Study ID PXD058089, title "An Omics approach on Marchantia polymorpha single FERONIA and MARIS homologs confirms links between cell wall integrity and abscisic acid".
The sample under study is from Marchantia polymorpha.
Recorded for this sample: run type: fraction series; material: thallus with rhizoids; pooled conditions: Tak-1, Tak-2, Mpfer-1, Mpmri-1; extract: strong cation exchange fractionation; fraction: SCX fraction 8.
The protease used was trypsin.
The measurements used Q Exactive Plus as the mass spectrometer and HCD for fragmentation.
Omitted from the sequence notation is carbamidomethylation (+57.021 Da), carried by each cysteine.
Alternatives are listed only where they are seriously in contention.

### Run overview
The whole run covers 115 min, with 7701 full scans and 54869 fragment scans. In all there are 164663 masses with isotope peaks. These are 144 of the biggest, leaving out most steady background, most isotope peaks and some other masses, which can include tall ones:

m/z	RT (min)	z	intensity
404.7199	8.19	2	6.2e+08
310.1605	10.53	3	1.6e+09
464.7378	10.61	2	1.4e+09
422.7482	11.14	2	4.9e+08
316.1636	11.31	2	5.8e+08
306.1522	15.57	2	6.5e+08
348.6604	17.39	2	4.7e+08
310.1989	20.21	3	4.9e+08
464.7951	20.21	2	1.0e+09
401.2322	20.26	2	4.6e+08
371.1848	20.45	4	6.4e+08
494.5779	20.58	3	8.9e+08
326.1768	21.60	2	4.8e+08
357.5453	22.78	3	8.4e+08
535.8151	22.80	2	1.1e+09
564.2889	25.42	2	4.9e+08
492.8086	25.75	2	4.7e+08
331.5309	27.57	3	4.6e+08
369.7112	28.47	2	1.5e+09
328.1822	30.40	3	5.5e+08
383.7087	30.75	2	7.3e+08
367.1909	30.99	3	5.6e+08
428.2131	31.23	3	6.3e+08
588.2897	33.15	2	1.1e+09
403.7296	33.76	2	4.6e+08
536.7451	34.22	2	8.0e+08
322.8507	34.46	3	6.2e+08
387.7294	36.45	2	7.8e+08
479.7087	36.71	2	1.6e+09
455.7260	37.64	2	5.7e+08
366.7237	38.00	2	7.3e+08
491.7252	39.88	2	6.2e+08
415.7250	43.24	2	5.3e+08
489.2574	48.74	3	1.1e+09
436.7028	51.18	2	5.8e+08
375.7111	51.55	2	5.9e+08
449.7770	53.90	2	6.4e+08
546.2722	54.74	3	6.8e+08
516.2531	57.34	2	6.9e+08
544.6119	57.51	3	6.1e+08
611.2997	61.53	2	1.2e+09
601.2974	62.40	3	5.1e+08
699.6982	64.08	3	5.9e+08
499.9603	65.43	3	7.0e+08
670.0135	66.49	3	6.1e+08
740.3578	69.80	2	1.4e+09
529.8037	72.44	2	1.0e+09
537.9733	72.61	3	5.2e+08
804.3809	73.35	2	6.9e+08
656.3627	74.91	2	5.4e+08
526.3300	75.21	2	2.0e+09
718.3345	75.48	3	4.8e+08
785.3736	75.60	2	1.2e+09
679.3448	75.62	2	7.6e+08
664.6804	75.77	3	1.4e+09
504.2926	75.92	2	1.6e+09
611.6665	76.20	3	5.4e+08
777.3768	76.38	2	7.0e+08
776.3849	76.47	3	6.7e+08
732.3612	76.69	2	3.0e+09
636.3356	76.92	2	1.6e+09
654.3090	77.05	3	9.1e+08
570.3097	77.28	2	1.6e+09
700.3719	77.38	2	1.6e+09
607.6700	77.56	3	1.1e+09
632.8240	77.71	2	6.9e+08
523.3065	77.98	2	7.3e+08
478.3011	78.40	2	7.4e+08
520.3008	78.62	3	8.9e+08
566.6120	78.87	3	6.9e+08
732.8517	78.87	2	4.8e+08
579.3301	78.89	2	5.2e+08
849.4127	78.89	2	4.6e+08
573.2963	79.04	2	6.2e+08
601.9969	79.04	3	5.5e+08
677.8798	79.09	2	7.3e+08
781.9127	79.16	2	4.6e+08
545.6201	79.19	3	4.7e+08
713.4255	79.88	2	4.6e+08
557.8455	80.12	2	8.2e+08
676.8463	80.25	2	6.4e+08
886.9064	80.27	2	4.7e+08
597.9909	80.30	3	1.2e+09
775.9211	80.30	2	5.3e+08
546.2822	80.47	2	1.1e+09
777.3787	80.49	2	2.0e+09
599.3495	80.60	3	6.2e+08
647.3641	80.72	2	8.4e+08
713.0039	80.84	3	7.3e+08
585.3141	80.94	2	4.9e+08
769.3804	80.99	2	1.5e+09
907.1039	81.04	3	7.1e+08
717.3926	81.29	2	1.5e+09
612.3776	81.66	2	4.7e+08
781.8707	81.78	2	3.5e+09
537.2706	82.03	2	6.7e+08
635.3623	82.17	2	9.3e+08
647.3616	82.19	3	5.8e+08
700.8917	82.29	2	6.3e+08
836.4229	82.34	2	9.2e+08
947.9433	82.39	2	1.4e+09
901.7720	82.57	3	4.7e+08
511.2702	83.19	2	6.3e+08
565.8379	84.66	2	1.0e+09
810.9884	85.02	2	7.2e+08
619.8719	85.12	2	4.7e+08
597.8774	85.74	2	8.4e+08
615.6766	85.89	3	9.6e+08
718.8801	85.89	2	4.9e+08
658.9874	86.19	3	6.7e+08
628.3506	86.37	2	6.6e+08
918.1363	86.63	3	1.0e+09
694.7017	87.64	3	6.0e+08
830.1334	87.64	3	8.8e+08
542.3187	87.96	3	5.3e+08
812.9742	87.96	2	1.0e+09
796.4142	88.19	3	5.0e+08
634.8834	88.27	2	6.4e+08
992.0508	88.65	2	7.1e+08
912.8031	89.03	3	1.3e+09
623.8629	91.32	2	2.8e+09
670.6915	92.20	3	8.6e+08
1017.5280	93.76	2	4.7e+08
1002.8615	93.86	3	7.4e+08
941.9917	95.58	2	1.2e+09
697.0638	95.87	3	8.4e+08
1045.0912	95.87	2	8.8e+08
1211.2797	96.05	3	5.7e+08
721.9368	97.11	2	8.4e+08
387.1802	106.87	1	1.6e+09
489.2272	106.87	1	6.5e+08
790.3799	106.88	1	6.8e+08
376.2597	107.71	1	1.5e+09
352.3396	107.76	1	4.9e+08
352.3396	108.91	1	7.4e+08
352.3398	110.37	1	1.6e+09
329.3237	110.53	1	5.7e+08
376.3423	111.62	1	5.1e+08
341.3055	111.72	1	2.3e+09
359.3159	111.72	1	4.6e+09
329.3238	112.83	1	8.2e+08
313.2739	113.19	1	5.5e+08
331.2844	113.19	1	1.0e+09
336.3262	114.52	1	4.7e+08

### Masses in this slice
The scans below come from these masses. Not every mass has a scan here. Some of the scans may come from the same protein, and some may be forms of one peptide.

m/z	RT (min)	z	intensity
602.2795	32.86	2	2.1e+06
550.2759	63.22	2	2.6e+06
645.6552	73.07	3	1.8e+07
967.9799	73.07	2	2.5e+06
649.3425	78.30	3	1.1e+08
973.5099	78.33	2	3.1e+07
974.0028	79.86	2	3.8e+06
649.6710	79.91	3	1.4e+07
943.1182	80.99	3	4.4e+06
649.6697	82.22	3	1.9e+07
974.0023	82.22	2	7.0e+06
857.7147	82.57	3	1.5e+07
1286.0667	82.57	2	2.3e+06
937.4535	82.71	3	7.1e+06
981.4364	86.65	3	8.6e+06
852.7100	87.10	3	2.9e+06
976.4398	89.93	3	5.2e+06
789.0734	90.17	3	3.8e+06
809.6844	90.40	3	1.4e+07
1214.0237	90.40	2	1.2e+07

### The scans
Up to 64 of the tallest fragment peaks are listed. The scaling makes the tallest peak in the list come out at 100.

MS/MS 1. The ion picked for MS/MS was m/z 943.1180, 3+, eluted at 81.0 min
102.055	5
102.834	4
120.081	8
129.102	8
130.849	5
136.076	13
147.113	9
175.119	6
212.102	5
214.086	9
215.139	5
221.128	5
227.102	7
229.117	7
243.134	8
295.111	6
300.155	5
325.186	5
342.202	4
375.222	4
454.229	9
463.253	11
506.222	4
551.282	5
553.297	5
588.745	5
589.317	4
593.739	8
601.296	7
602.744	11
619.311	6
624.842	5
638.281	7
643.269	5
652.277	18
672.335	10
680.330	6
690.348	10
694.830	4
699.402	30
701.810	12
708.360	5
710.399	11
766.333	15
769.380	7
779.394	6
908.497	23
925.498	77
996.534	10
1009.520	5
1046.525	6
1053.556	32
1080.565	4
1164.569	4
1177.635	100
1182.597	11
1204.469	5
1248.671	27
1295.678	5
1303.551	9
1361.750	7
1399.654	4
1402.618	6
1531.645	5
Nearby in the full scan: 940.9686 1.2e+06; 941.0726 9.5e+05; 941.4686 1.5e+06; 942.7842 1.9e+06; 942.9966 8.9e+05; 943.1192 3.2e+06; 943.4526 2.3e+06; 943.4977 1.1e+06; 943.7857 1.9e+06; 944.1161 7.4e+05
Matched peaks:
102.055: immonium E
120.081: immonium F
129.102: y1-18
136.076: immonium Y
147.113: y1
212.102: internal-PN
215.139: internal-EL-28
227.102: internal-PE
229.117: internal-VE
243.134: internal-EL
295.111: b2
300.155: internal-LEG
325.186: internal-PNI
342.202: internal-VEL
375.222: y3
454.229: internal-EPNI
463.253: y8^2
551.282: internal-PEPNI
553.297: internal-PNIEV
593.739: b10-18^2
602.744: b10^2
643.269: b11-18^2
652.277: b11^2
699.402: y6
701.810: b12^2
766.333: b13^2
925.498: y8
996.534: y9
1053.556: y10
1182.597: y11
1204.469: b10
1295.678: y12
1303.551: b11
1402.618: b12
1531.645: b13
Call: FM(ox)SDGKEETYVVELEGAPEPNIEVK via the M+1 peak
Confidence: secure, 99%
Source protein: Tubby C-terminal domain-containing protein (AXG93_107s1010, A0A176WI07)

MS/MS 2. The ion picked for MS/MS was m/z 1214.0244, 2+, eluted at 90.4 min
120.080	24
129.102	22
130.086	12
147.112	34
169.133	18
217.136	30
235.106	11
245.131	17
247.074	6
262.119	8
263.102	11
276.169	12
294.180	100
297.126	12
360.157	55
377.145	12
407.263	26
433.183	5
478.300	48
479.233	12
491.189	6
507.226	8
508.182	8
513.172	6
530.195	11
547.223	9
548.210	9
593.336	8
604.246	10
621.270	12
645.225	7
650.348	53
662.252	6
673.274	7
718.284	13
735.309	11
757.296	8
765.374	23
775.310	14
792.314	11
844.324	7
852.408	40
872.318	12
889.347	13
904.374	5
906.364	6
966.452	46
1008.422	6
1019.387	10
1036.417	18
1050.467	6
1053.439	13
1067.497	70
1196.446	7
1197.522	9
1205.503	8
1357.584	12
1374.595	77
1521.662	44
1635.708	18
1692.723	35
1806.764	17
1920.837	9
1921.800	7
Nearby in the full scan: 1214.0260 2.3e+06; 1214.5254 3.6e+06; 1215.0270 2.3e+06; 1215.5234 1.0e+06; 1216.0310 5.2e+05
Matched peaks:
120.080: immonium F
129.102: y1-18
130.086: y1-17
147.112: y1
217.136: a2
235.106: internal-DF-28
245.131: b2
247.074: internal-MD
262.119: internal-FN
263.102: internal-DF
276.169: y2-18
294.180: y2
360.157: b3
377.145: internal-DFN
407.263: y3
433.183: internal-FNNG
478.300: y4
479.233: a4
491.189: internal-DFNN
507.226: b4
508.182: internal-MDFN
604.246: b5-17
621.270: b5
650.348: y6
718.284: b6-17
735.309: b6
765.374: y7
775.310: b7-17
852.408: y8
889.347: b8-17
966.452: y9
1036.417: b9-17
1050.467: y10-17
1053.439: b9
1067.497: y10
1196.446: b10-17
1205.503: precursor-17^2
1374.595: y12
1521.662: y13
1635.708: y14
1692.723: y15
1806.764: y16
Call: LMDFNNGNFCFTNSDGDAIFK
Confidence: secure, 99%
Source protein: Tubby C-terminal domain-containing protein (AXG93_107s1010, A0A176WI07)

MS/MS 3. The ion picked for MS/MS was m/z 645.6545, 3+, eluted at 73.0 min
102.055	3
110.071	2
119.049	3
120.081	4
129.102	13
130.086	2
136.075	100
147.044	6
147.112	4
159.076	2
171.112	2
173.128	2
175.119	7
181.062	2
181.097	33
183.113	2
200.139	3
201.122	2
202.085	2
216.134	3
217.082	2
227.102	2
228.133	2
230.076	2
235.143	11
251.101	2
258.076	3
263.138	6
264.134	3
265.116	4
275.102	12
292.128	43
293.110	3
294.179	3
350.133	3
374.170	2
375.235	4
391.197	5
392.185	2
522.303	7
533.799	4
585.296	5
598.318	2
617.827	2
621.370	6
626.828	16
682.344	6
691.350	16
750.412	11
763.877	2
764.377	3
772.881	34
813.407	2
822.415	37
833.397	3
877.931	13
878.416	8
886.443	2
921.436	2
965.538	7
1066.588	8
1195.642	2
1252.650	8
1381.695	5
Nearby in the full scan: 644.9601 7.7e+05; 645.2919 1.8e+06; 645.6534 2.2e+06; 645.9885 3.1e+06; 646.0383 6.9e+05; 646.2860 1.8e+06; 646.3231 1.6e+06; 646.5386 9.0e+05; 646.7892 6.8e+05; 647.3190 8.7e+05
Matched peaks:
102.055: immonium E
120.081: immonium F
136.075: immonium Y
173.128: internal-SL-28
175.119: y1
183.113: internal-SL-18
200.139: internal-QV-28
201.122: internal-SL
216.134: internal-SK
228.133: internal-QV
235.143: internal-VY-28
263.138: internal-VY
264.134: a2
265.116: internal-YE-28
275.102: b2-17
292.128: b2
293.110: internal-YE
350.133: internal-YEG
374.170: b3-17
375.235: y3
391.197: b3
522.303: y4
533.799: y9^2
598.318: y10^2
617.827: y11-18^2
621.370: y5
626.828: y11^2
682.344: y12-18^2
691.350: y12^2
750.412: y6
763.877: y13-18^2
764.377: y13-18^2 M+1
772.881: y13^2
813.407: y14-18^2
822.415: y14^2
877.931: y15-17^2
886.443: y15^2
965.538: y8
1066.588: y9
1252.650: y11
1381.695: y12
Call: YQVYEGETSKEVFSLR
Confidence: secure, 99%
Source protein: Tubby C-terminal domain-containing protein (AXG93_107s1010, A0A176WI07)

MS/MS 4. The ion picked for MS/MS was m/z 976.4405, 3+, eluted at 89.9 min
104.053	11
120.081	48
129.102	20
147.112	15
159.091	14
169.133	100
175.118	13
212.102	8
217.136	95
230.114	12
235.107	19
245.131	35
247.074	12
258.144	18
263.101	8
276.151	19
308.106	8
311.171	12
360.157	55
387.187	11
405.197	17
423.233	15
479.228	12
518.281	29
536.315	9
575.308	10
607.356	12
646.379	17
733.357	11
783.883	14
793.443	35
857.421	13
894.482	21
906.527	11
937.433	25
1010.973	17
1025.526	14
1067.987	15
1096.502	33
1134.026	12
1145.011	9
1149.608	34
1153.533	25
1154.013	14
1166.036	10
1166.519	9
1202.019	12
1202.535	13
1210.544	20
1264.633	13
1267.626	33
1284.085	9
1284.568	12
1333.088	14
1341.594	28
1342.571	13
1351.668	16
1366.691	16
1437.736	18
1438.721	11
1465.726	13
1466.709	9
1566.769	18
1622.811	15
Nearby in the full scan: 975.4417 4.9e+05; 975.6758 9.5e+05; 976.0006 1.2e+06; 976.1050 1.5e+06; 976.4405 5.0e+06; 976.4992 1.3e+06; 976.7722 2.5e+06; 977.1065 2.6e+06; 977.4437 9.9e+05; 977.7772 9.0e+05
Matched peaks:
104.053: immonium M
120.081: immonium F
129.102: y1-18
147.112: y1
217.136: a2
235.107: internal-DF-28
245.131: b2
247.074: internal-MD
258.144: y2-18
263.101: internal-DF
276.151: y2
308.106: internal-FC
360.157: b3
387.187: y3-18
405.197: y3
518.281: y4
575.308: y10^2
646.379: y5
733.357: y13^2
783.883: y14^2
793.443: y6
857.421: y15^2
906.527: y7
937.433: y16^2
1010.973: y17^2
1067.987: y18^2
1096.502: y19^2
1145.011: y20-17^2
1149.608: y10
1153.533: y20^2
1202.019: y21-17^2
1210.544: y21^2
1264.633: y11
1284.085: y22^2
1333.088: y23-17^2
1341.594: y23^2
1351.668: y12
1465.726: y13
1566.769: y14
Call: LMDFNNGNFCFTNSDGDAIFKLEEK via the M+1 peak
Confidence: secure, 98%
Source protein: Tubby C-terminal domain-containing protein (AXG93_107s1010, A0A176WI07)

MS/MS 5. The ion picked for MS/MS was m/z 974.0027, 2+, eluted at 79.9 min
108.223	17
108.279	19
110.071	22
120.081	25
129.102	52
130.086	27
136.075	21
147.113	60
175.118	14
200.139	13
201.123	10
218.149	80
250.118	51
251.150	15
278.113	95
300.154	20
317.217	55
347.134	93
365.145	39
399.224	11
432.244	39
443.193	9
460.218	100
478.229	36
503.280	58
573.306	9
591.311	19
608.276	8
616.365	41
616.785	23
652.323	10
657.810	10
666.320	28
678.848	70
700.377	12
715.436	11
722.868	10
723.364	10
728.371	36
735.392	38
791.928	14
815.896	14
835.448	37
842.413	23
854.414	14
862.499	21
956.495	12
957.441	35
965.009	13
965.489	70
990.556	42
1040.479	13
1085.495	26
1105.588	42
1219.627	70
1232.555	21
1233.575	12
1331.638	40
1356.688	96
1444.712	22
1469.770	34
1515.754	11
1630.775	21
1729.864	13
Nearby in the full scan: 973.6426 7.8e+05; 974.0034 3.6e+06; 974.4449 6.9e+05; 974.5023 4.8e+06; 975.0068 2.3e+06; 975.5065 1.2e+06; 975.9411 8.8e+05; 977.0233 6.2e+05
Matched peaks:
110.071: immonium H
120.081: immonium F
129.102: y1-18
130.086: y1-17
136.075: immonium Y
147.113: y1
200.139: y2-18
201.123: y2-17
218.149: y2
250.118: a2
251.150: internal-IH
278.113: b2
300.154: internal-IAD
317.217: y3
347.134: b3-18
365.145: b3
399.224: internal-VIAD
432.244: y4
460.218: b4-18
478.229: b4
503.280: y5
573.306: b5-18
591.311: b5
608.276: b10-17^2
616.365: y6
616.785: b10^2
657.810: b11-17^2
666.320: b11^2
678.848: y12^2
700.377: a6
715.436: y7
722.868: b12^2
723.364: b12^2 M+1
728.371: b6
735.392: y13^2
791.928: y14^2
815.896: b14^2
835.448: y15^2
842.413: b7
862.499: y8
957.441: b8
965.489: precursor-17^2
990.556: y9
1085.495: b9
1105.588: y10
1219.627: y11
1232.555: b10
1331.638: b11
1356.688: y12
1444.712: b12
1469.770: y13
1515.754: b13
1630.775: b14
1729.864: b15
Call: NYSIIHNN(deam)QFVIADVAK
Confidence: secure, 99%
Source protein: Tubby C-terminal domain-containing protein (AXG93_107s1010, A0A176WI07)

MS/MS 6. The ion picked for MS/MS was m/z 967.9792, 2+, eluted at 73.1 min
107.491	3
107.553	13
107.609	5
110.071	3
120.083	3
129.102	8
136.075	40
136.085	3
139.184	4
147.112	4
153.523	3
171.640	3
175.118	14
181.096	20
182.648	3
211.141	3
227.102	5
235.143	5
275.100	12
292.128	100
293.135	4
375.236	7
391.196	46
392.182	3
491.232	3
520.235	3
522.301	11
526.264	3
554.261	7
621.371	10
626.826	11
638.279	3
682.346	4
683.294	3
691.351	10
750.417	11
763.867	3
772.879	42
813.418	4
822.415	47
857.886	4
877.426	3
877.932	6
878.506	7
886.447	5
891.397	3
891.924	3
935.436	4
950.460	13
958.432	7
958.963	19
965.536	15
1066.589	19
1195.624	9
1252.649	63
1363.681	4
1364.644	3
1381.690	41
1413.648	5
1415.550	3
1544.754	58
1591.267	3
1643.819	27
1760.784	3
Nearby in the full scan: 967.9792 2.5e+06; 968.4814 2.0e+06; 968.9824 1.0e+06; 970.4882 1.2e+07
Same neutral mass as scan 3, in a different charge state and at about the same time. Shared peaks include scan 3's y9, y11, y11^2, y12, y12^2, y13^2, y14^2 and y15^2.
Matched peaks:
120.083: immonium F
136.075: immonium Y
175.118: y1
275.100: b2-17
292.128: b2
375.236: y3
391.196: b3
392.182: internal-VYE
520.235: internal-QVYE
522.301: y4
526.264: a4
554.261: b4
621.371: y5
626.826: y11^2
682.346: y12-18^2
683.294: b5
691.351: y12^2
750.417: y6
763.867: y13-18^2
772.879: y13^2
813.418: y14-18^2
822.415: y14^2
877.932: y15-17^2
878.506: y7
886.447: y15^2
958.963: precursor-18^2
965.536: y8
1066.589: y9
1195.624: y10
1252.649: y11
1363.681: y12-18
1381.690: y12
1413.648: b12
1544.754: y13
1643.819: y14
Call: YQVYEGETSKEVFSLR
Confidence: secure, 99%
Source protein: Tubby C-terminal domain-containing protein (AXG93_107s1010, A0A176WI07)

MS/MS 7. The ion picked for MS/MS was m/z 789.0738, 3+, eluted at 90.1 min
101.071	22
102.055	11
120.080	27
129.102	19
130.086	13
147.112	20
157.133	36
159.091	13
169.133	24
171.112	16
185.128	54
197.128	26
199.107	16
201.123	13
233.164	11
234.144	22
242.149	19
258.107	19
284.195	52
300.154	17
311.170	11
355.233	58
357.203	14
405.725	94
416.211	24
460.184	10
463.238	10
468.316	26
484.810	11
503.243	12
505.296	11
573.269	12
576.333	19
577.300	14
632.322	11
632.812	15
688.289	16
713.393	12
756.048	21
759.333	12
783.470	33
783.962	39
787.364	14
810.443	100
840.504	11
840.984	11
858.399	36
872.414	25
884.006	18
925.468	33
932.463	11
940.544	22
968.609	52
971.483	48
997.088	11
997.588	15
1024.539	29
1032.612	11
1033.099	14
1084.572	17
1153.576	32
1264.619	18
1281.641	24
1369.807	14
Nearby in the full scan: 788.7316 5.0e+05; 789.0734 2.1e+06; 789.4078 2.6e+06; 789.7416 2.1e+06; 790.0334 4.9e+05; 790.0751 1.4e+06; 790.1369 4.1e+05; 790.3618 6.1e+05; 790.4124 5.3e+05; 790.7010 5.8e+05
Matched peaks:
101.071: immonium Q
102.055: immonium E
129.102: y1-18
130.086: y1-17
147.112: y1
157.133: internal-AL-28
169.133: a2
171.112: internal-PT-28
185.128: internal-AL
197.128: b2
199.107: internal-PT
201.123: y4-17^2
234.144: y2
242.149: internal-IQ
258.107: internal-QE
300.154: internal-PTT
355.233: internal-LIQ
357.203: y7^2
405.725: y8^2
460.184: internal-PTTC
463.238: y9^2
505.296: y5
573.269: internal-PTTCL
576.333: y6
632.322: y12-18^2
632.812: y12-17^2
713.393: y7
756.048: y21^3
787.364: b7
810.443: y8
858.399: b8
925.468: y9
971.483: b9
1024.539: y10
1084.572: b10
1153.576: y11
1264.619: y12-17
1281.641: y12
Call: VPTTCLDALIQEVDPHASALSK
Confidence: secure, 99%
Source protein: BPL/LPL catalytic domain-containing protein (AXG93_1962s1570, A0A176WDN0)

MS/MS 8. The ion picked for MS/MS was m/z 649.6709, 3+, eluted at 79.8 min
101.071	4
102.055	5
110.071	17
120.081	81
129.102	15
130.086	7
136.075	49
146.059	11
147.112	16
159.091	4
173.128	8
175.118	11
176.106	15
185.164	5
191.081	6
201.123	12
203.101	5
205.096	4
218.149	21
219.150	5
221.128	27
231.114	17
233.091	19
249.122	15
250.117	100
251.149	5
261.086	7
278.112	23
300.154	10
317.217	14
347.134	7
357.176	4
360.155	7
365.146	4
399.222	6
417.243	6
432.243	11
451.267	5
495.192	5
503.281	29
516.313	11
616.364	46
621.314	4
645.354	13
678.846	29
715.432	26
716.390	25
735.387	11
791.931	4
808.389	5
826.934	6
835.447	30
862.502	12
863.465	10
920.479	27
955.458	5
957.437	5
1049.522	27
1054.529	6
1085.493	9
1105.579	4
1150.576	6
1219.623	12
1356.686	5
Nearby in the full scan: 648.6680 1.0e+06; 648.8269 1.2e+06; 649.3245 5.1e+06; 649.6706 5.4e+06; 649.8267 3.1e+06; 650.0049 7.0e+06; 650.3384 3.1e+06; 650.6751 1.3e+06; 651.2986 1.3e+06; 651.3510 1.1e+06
The same neutral mass as scan 5, at another charge and at about the same time. Shared peaks include scan 5's y8, y10, y11, y12, y12^2, y13^2, y14^2 and y15^2.
Matched peaks:
101.071: immonium Q
110.071: immonium H
120.081: immonium F
129.102: y1-18
130.086: y1-17
136.075: immonium Y
147.112: y1
201.123: y2-17
218.149: y2
219.150: y2 M+1
250.117: a2
251.149: internal-IH
261.086: b2-17
278.112: b2
300.154: internal-IAD
317.217: y3
347.134: b3-18
357.176: internal-ADVA
365.146: b3
399.222: internal-VIAD
432.243: y4
451.267: internal-SIIH
495.192: internal-HNN(deam)Q
503.281: y5
616.364: y6
678.846: y12^2
715.432: y7
735.387: y13^2
791.931: y14^2
826.934: y15-17^2
835.447: y15^2
862.502: y8
957.437: b8
1085.493: b9
1105.579: y10
1219.623: y11
1356.686: y12
Call: NYSIIHNN(deam)QFVIADVAK
Confidence: favoured, 80%
Other contenders: NYSIIHN(deam)NQFVIADVAK (outside chance, 20%)
The fragments leave the site open.
Source protein: Tubby C-terminal domain-containing protein (AXG93_107s1010, A0A176WI07)

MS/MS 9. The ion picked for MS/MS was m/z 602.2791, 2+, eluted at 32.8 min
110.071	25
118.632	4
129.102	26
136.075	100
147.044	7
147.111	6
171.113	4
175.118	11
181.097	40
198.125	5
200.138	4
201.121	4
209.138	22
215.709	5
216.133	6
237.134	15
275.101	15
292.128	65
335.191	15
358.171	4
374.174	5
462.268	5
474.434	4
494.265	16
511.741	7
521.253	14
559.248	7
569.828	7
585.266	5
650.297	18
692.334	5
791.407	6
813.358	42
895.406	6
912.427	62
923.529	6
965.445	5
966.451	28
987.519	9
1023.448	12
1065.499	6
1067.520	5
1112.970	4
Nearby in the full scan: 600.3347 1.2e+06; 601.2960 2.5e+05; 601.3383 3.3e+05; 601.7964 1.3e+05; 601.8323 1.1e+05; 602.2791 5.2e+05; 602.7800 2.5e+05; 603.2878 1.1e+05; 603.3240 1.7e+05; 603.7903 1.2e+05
Relative to scan 3, the neutral mass is about 731.40 Da lighter. Recurring here: scan 3's b2. Shifted by that mass: scan 3's y9 to 335.191 (y3 here), y11 to 521.253 (y5 here), y12 to 650.297 (y6 here).
Matched peaks:
129.102: y1-18
136.075: immonium Y
147.111: y1
216.133: y2-18
275.101: b2-17
292.128: b2
335.191: y3
511.741: y9-18^2
521.253: y5
650.297: y6
813.358: y7
895.406: y8-17
912.427: y8
Call: YQVYEGETSK
Confidence: secure, 99%
Source protein: Tubby C-terminal domain-containing protein (AXG93_107s1010, A0A176WI07)

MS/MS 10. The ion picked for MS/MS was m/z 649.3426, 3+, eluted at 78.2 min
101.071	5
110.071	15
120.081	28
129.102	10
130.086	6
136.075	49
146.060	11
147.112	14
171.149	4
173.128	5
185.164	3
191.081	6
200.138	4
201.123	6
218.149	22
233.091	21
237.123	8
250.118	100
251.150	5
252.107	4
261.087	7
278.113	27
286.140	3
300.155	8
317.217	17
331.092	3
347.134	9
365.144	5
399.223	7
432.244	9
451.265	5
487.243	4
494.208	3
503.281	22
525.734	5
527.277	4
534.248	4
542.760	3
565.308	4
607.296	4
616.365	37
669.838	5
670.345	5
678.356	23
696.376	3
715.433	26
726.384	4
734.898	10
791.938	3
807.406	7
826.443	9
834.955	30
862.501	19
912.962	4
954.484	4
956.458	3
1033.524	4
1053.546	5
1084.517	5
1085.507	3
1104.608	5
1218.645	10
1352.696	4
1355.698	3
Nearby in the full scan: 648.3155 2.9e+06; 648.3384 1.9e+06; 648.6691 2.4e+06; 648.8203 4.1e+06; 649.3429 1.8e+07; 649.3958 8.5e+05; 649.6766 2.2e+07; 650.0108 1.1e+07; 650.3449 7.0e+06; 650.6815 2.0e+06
Against scan 5, this peptide measures about 0.98 Da lighter. Recurring here: that scan's y1, y2, y3, y4, y5, y6, y7 and y8. Moved by the same mass: scan 5's b8 to 956.458, b9 to 1084.517, y10 to 1104.608, y11 to 1218.645, y12 to 1355.698.
Matched peaks:
101.071: immonium Q
110.071: immonium H
120.081: immonium F
129.102: y1-18
130.086: y1-17
136.075: immonium Y
147.112: y1
200.138: y2-18
201.123: y2-17
218.149: y2
250.118: a2
251.150: internal-IH
252.107: internal-HN
261.087: b2-17
278.113: b2
286.140: internal-ADV
300.155: internal-IAD
317.217: y3
347.134: b3-18
365.144: b3
399.223: internal-VIAD
432.244: y4
451.265: internal-SIIH
494.208: internal-HNNQ
503.281: y5
534.248: b9-17^2
542.760: b9^2
616.365: y6
669.838: y12-17^2
670.345: y12-17^2 M+1
678.356: y12^2
715.433: y7
726.384: y13-17^2
734.898: y13^2
826.443: y15-17^2
834.955: y15^2
862.501: y8
956.458: b8
1084.517: b9
1104.608: y10
1218.645: y11
1355.698: y12
Call: NYSIIHNNQFVIADVAK
Confidence: secure, 99%
Source protein: Tubby C-terminal domain-containing protein (AXG93_107s1010, A0A176WI07)

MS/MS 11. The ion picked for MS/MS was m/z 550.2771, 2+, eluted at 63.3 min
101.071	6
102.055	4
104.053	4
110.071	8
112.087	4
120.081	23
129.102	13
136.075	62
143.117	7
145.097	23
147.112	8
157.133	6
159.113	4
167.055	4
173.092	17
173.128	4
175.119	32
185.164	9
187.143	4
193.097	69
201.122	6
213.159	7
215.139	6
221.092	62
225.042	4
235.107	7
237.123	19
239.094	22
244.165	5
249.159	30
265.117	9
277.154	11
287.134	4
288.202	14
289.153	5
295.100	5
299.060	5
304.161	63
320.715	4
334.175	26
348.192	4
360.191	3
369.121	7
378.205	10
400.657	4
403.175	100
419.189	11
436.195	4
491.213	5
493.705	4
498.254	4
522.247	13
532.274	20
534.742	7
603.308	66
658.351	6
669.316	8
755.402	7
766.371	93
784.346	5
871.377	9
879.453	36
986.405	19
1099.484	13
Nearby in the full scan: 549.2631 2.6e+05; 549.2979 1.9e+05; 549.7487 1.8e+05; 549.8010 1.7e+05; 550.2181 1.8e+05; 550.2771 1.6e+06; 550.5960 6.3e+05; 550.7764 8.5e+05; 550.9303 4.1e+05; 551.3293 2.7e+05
Matched peaks:
102.055: immonium E
112.087: immonium R-17
136.075: immonium Y
175.119: y1
193.097: a2
221.092: b2
235.107: internal-YA
249.159: internal-YL-28
277.154: internal-YL
287.134: y2-17
304.161: y2
334.175: b3
348.192: internal-LYA
419.189: y3
532.274: y4
603.308: y5
766.371: y6
879.453: y7
Call: GYLYAIDER
Confidence: secure, 99%
Source protein: BPL/LPL catalytic domain-containing protein (AXG93_1962s1570, A0A176WDN0)

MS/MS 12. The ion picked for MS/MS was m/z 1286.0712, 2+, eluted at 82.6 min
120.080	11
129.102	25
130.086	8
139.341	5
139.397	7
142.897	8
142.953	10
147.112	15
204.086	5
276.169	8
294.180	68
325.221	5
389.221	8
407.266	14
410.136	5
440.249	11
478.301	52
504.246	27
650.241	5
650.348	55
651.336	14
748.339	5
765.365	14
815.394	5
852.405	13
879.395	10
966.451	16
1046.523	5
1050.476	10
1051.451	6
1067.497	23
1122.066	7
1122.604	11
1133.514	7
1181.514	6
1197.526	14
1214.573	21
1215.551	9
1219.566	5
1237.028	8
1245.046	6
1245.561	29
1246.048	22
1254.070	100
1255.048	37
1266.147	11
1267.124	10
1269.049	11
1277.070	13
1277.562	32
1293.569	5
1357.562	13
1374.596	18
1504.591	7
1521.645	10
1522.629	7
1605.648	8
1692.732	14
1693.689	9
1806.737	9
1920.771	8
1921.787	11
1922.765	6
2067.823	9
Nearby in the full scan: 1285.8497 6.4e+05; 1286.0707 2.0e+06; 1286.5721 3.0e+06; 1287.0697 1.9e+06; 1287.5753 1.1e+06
Relative to scan 2, this peptide measures about 144.09 Da heavier. The peaks in common include that scan's y4, y6, y8, y9, y10, y12, y13 and y15. Shifted by that mass: scan 2's b2 to 389.221 (b3 here), b3 to 504.246 (b4 here), b5 to 765.365 (b6 here), b6 to 879.395 (b7 here), b9 to 1197.526 (b10 here).
Matched peaks:
120.080: immonium F
129.102: y1-18
130.086: y1-17
147.112: y1
276.169: y2-18
294.180: y2
325.221: b3-64
389.221: b3
407.266: y3
410.136: internal-M(ox)DF
440.249: b4-64
478.301: y4
504.246: b4
650.348: y6
748.339: b6-17
765.365: b6
852.405: y8
879.395: b7
966.451: y9
1050.476: b9
1067.497: y10
1197.526: b10
1214.573: y11
1254.070: precursor-64^2
1277.070: precursor-18^2
1277.562: precursor-17^2
1293.569: b11-64
1357.562: b11
1374.596: y12
1521.645: y13
1692.732: y15
1806.737: b15
1921.787: b16
Call: KLM(ox)DFNNGNFCFTNSDGDAIFK
Confidence: secure, 99%
Source protein: Tubby C-terminal domain-containing protein (AXG93_107s1010, A0A176WI07)

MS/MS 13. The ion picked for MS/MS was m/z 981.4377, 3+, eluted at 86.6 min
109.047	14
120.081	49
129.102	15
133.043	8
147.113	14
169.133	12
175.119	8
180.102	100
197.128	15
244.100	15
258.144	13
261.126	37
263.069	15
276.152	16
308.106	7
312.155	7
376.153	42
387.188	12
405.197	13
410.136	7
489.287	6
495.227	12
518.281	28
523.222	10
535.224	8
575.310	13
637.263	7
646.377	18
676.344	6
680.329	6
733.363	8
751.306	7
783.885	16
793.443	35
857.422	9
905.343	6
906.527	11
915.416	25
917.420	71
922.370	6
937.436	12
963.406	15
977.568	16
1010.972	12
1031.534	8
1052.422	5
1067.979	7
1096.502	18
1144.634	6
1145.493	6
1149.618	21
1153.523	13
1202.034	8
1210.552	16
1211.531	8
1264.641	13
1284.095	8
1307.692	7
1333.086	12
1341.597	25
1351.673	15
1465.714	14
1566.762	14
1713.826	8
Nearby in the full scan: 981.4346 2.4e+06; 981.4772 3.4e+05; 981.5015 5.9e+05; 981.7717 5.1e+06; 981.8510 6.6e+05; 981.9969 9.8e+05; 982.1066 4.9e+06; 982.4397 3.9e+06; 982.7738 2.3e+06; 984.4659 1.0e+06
Matched peaks:
120.081: immonium F
129.102: y1-18
133.043: immonium C(cam)
147.113: y1
197.128: b2-64
258.144: y2-18
261.126: b2
263.069: internal-M(ox)D
276.152: y2
308.106: internal-FC
312.155: b3-64
376.153: b3
387.188: y3-18
405.197: y3
410.136: internal-M(ox)DF
489.287: y8^2
495.227: a4
518.281: y4
523.222: b4
575.310: y10^2
637.263: b5
646.377: y5
676.344: y12^2
733.363: y13^2
751.306: b6
783.885: y14^2
793.443: y6
857.422: y15^2
905.343: b8-17
906.527: y7
922.370: b8
937.436: y16^2
977.568: y8
1010.972: y17^2
1052.422: b9-17
1096.502: y19^2
1149.618: y10
1153.523: y20^2
1202.034: y21-17^2
1210.552: y21^2
1264.641: y11
1333.086: y23-17^2
1341.597: y23^2
1351.673: y12
1465.714: y13
1566.762: y14
1713.826: y15
Call: LM(ox)DFNNGNFCFTNSDGDAIFKLEEK
Confidence: secure, 99%
Source protein: Tubby C-terminal domain-containing protein (AXG93_107s1010, A0A176WI07)

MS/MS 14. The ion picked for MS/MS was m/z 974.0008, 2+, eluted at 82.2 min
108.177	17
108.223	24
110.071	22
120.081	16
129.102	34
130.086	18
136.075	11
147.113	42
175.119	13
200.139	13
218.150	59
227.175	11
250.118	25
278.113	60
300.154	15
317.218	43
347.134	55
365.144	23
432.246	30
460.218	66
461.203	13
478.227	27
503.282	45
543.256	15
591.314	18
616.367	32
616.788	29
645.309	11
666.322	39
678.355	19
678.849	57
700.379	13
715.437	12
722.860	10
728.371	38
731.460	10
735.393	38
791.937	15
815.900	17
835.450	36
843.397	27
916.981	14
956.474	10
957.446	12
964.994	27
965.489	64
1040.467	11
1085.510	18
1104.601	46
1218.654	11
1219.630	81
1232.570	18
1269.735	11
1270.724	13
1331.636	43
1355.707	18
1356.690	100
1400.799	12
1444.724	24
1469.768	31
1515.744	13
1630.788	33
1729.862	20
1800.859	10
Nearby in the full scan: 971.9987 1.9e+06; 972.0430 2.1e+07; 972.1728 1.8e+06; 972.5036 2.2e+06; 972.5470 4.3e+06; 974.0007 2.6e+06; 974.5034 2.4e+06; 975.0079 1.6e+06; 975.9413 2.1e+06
The same precursor as scan 5, but 2 min later. A modification may sit on another residue here, which would move the fragments between the two sites. Shared peaks include scan 5's y7, y11, y12, y12^2, y13, y13^2, y14^2 and y15^2.
Matched peaks:
110.071: immonium H
120.081: immonium F
129.102: y1-18
130.086: y1-17
136.075: immonium Y
147.113: y1
200.139: y2-18
218.150: y2
227.175: internal-II
250.118: a2
278.113: b2
300.154: internal-IAD
317.218: y3
347.134: b3-18
365.144: b3
432.246: y4
460.218: b4-18
461.203: b4-17
478.227: b4
503.282: y5
543.256: b9^2
591.314: b5
616.367: y6
616.788: b10^2
666.322: b11^2
678.849: y12^2
700.379: a6
715.437: y7
722.860: b12^2
728.371: b6
735.393: y13^2
791.937: y14^2
815.900: b14^2
835.450: y15^2
843.397: b7
916.981: y16^2
957.446: b8
964.994: precursor-18^2
965.489: precursor-17^2
1085.510: b9
1104.601: y10
1219.630: y11
1232.570: b10
1331.636: b11
1356.690: y12
1444.724: b12
1469.768: y13
1515.744: b13
1630.788: b14
1729.862: b15
Call: NYSIIHN(deam)NQFVIADVAK
Confidence: secure, 99%
Source protein: Tubby C-terminal domain-containing protein (AXG93_107s1010, A0A176WI07)

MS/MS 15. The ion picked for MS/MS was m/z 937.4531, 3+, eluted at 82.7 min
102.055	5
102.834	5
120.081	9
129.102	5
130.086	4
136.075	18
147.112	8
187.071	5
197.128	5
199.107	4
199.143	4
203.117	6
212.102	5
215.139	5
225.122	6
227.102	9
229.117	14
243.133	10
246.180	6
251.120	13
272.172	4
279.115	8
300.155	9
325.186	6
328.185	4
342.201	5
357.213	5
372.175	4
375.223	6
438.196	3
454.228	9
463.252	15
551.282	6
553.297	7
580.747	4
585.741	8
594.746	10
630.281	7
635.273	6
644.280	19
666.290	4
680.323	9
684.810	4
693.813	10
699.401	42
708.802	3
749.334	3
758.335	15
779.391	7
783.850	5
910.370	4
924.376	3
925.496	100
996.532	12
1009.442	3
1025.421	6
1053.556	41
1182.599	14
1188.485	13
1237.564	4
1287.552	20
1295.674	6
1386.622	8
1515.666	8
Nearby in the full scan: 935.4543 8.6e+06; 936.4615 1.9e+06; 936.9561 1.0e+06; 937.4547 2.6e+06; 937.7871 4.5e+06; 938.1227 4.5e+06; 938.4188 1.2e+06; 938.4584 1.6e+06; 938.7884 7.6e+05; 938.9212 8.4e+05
Matched peaks:
102.055: immonium E
120.081: immonium F
129.102: y1-18
130.086: y1-17
136.075: immonium Y
147.112: y1
187.071: internal-EG
199.107: internal-PE-28
199.143: internal-VV
212.102: internal-PN
215.139: internal-EL-28
225.122: internal-EL-18
227.102: internal-PE
229.117: internal-VE
243.133: internal-EL
246.180: y2
251.120: a2
279.115: b2
300.155: internal-LEG
325.186: internal-PNI
328.185: internal-VVE
342.201: internal-VEL
357.213: y3-18
372.175: internal-ELE
375.223: y3
438.196: internal-PEPN
454.228: internal-EPNI
463.252: y8^2
551.282: internal-PEPNI
553.297: internal-PNIEV
585.741: b10-18^2
594.746: b10^2
635.273: b11-18^2
644.280: b11^2
666.290: b6
680.323: internal-PEPNIE
684.810: b12-18^2
693.813: b12^2
699.401: y6
749.334: b13-18^2
758.335: b13^2
924.376: b8
925.496: y8
996.532: y9
1025.421: b9
1053.556: y10
1182.599: y11
1188.485: b10
1287.552: b11
1295.674: y12
1386.622: b12
1515.666: b13
Call: FMSDGKEETYVVELEGAPEPNIEVK
Confidence: secure, 99%
Source protein: Tubby C-terminal domain-containing protein (AXG93_107s1010, A0A176WI07)

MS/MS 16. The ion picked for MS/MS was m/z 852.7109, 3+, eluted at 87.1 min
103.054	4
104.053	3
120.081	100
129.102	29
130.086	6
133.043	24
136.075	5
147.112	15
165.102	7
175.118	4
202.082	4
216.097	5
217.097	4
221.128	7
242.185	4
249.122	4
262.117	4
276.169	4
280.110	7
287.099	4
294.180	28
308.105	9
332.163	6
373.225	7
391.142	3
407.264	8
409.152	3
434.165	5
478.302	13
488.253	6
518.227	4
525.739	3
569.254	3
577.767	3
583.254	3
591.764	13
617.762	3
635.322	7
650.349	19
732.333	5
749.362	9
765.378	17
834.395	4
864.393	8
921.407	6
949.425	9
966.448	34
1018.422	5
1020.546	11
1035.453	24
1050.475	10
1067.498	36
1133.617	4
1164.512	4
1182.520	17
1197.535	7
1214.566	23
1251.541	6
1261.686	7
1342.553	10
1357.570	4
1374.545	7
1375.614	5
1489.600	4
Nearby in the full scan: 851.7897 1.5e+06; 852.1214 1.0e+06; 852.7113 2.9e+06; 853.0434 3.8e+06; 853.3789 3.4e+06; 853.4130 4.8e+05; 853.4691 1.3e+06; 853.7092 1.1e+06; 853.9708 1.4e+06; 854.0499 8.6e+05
Against scan 12, this peptide measures about 15.02 Da lighter. Recurring here: scan 12's y1, y2, y3, y4, y6, y9, y10 and y11. Moved by the same mass: scan 12's b7 to 864.393, b9 to 1035.453, b10 to 1182.520, b11 to 1342.553.
Matched peaks:
104.053: immonium M
120.081: immonium F
129.102: y1-18
130.086: y1-17
133.043: immonium C(cam)
147.112: y1
202.082: internal-NS
216.097: internal-TN
221.128: internal-FT-28
242.185: b2
249.122: internal-FT
262.117: internal-FN
276.169: y2-18
280.110: internal-FC-28
287.099: internal-NN(deam)G
294.180: y2
308.105: internal-FC
373.225: b3
391.142: internal-CFT-18
407.264: y3
409.152: internal-CFT
434.165: internal-FNN(deam)G
478.302: y4
488.253: b4
518.227: b9^2
525.739: y10-17^2
583.254: b10-17^2
591.764: b10^2
635.322: b5
650.349: y6
732.333: b6-17
749.362: b6
765.378: y7
834.395: y8-18
864.393: b7
921.407: b8
949.425: y9-17
966.448: y9
1018.422: b9-17
1035.453: b9
1050.475: y10-17
1067.498: y10
1164.512: b10-18
1182.520: b10
1197.535: y11-17
1214.566: y11
1342.553: b11
1357.570: y12-17
Call: KLMDFNN(deam)GNFCFTNSDGDAIFK
Confidence: secure, 98%
Source protein: Tubby C-terminal domain-containing protein (AXG93_107s1010, A0A176WI07)

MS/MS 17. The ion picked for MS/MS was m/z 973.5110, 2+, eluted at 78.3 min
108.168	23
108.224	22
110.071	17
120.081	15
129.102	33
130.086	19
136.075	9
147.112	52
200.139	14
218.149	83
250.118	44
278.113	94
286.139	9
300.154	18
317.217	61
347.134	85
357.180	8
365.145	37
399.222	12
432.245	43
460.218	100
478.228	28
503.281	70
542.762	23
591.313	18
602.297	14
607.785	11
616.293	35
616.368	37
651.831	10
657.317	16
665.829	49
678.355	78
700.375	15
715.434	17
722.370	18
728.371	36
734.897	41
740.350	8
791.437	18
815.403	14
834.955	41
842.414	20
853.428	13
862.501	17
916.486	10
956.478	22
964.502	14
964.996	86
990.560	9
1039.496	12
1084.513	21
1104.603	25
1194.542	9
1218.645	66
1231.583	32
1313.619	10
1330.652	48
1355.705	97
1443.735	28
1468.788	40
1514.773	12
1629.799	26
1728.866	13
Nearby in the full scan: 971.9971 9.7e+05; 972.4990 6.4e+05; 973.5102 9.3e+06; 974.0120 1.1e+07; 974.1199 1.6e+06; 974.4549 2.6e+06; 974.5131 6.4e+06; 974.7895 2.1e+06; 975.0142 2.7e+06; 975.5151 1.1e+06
Same neutral mass as scan 10, at another charge and at about the same time. Recurring here: that scan's y7, y8, y10, y11, y12, y12^2, y13^2 and y15^2.
Matched peaks:
110.071: immonium H
120.081: immonium F
129.102: y1-18
130.086: y1-17
136.075: immonium Y
147.112: y1
200.139: y2-18
218.149: y2
250.118: a2
278.113: b2
286.139: internal-ADV
300.154: internal-IAD
317.217: y3
347.134: b3-18
365.145: b3
399.222: internal-VIAD
432.245: y4
460.218: b4-18
478.228: b4
503.281: y5
542.762: b9^2
591.313: b5
607.785: b10-17^2
616.293: b10^2
616.368: y6
657.317: b11-17^2
665.829: b11^2
678.355: y12^2
700.375: a6
715.434: y7
722.370: b12^2
728.371: b6
734.897: y13^2
791.437: y14^2
815.403: b14^2
834.955: y15^2
842.414: b7
862.501: y8
916.486: y16^2
964.502: precursor-18^2
964.996: precursor-17^2
990.560: y9
1084.513: b9
1104.603: y10
1218.645: y11
1231.583: b10
1313.619: b11-17
1330.652: b11
1355.705: y12
1443.735: b12
1468.788: y13
1514.773: b13
1629.799: b14
1728.866: b15
Call: NYSIIHNNQFVIADVAK
Confidence: secure, 99%
Source protein: Tubby C-terminal domain-containing protein (AXG93_107s1010, A0A176WI07)

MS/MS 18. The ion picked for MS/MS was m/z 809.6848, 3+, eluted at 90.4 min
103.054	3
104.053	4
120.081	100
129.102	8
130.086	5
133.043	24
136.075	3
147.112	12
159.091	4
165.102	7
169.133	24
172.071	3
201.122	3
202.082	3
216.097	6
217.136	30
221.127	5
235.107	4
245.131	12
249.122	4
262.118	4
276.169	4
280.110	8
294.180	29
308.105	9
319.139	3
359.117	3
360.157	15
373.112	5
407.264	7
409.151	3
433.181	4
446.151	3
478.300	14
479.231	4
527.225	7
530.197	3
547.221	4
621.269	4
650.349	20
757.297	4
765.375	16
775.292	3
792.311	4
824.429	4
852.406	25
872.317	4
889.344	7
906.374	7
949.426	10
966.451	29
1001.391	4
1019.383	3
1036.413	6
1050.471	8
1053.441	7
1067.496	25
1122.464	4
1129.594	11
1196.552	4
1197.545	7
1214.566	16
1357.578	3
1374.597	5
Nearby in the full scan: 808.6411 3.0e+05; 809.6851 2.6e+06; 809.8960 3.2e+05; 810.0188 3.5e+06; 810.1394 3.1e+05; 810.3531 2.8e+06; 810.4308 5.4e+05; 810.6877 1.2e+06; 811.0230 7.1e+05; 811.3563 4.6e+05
The same neutral mass as scan 2, in a different charge state and at about the same time. The peaks in common include scan 2's y3, y4, y6, y7, y8, y9, y10 and y12.
Matched peaks:
104.053: immonium M
120.081: immonium F
129.102: y1-18
130.086: y1-17
133.043: immonium C(cam)
147.112: y1
172.071: internal-NG
202.082: internal-NS
216.097: internal-TN
217.136: a2
221.127: internal-FT-28
245.131: b2
249.122: internal-FT
262.118: internal-FN
276.169: y2-18
280.110: internal-FC-28
294.180: y2
308.105: internal-FC
319.139: internal-GNF
359.117: internal-DGDA
360.157: b3
407.264: y3
409.151: internal-CFT
433.181: internal-FNNG
478.300: y4
621.269: b5
650.349: y6
765.375: y7
852.406: y8
889.344: b8-17
906.374: b8
949.426: y9-17
966.451: y9
1036.413: b9-17
1050.471: y10-17
1053.441: b9
1067.496: y10
1196.552: y11-18
1197.545: y11-17
1214.566: y11
1357.578: y12-17
1374.597: y12
Call: LMDFNNGNFCFTNSDGDAIFK
Confidence: secure, 99%
Source protein: Tubby C-terminal domain-containing protein (AXG93_107s1010, A0A176WI07)

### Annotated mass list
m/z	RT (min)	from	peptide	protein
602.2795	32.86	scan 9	YQVYEGETSK	Tubby C-terminal domain-containing protein (A0A176WI07)
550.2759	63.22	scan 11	GYLYAIDER	BPL/LPL catalytic domain-containing protein (A0A176WDN0)
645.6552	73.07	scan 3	YQVYEGETSKEVFSLR	Tubby C-terminal domain-containing protein (A0A176WI07)
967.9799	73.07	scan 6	YQVYEGETSKEVFSLR	Tubby C-terminal domain-containing protein (A0A176WI07)
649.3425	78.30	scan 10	NYSIIHNNQFVIADVAK	Tubby C-terminal domain-containing protein (A0A176WI07)
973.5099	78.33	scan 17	NYSIIHNNQFVIADVAK	Tubby C-terminal domain-containing protein (A0A176WI07)
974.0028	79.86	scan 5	NYSIIHNN(deam)QFVIADVAK	Tubby C-terminal domain-containing protein (A0A176WI07)
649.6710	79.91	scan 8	NYSIIHNN(deam)QFVIADVAK (site uncertain)	Tubby C-terminal domain-containing protein (A0A176WI07)
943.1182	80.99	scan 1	FM(ox)SDGKEETYVVELEGAPEPNIEVK via the M+1 peak	Tubby C-terminal domain-containing protein (A0A176WI07)
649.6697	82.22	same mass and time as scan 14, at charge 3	NYSIIHN(deam)NQFVIADVAK	Tubby C-terminal domain-containing protein (A0A176WI07)
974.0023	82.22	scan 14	NYSIIHN(deam)NQFVIADVAK	Tubby C-terminal domain-containing protein (A0A176WI07)
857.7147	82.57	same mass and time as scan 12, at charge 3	KLM(ox)DFNNGNFCFTNSDGDAIFK	Tubby C-terminal domain-containing protein (A0A176WI07)
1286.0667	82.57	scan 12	KLM(ox)DFNNGNFCFTNSDGDAIFK	Tubby C-terminal domain-containing protein (A0A176WI07)
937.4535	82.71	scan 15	FMSDGKEETYVVELEGAPEPNIEVK	Tubby C-terminal domain-containing protein (A0A176WI07)
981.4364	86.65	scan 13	LM(ox)DFNNGNFCFTNSDGDAIFKLEEK	Tubby C-terminal domain-containing protein (A0A176WI07)
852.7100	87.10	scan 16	KLMDFNN(deam)GNFCFTNSDGDAIFK	Tubby C-terminal domain-containing protein (A0A176WI07)
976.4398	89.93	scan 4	LMDFNNGNFCFTNSDGDAIFKLEEK via the M+1 peak	Tubby C-terminal domain-containing protein (A0A176WI07)
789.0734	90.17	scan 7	VPTTCLDALIQEVDPHASALSK	BPL/LPL catalytic domain-containing protein (A0A176WDN0)
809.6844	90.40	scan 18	LMDFNNGNFCFTNSDGDAIFK	Tubby C-terminal domain-containing protein (A0A176WI07)
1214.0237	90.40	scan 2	LMDFNNGNFCFTNSDGDAIFK	Tubby C-terminal domain-containing protein (A0A176WI07)

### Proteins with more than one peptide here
- Scans 1, 2, 3, 4, 5, 6, 8, 9, 10, 12, 13, 14, 15, 16, 17 and 18: 7 peptides of Tubby C-terminal domain-containing protein (AXG93_107s1010, A0A176WI07). These scans cover residues 156-181, 213-228, 231-255 and 262-278 of its 334 residues.
- Scans 7 and 11: 2 peptides of BPL/LPL catalytic domain-containing protein (AXG93_1962s1570, A0A176WDN0). These scans cover residues 353-374 and 441-449 of its 475 residues.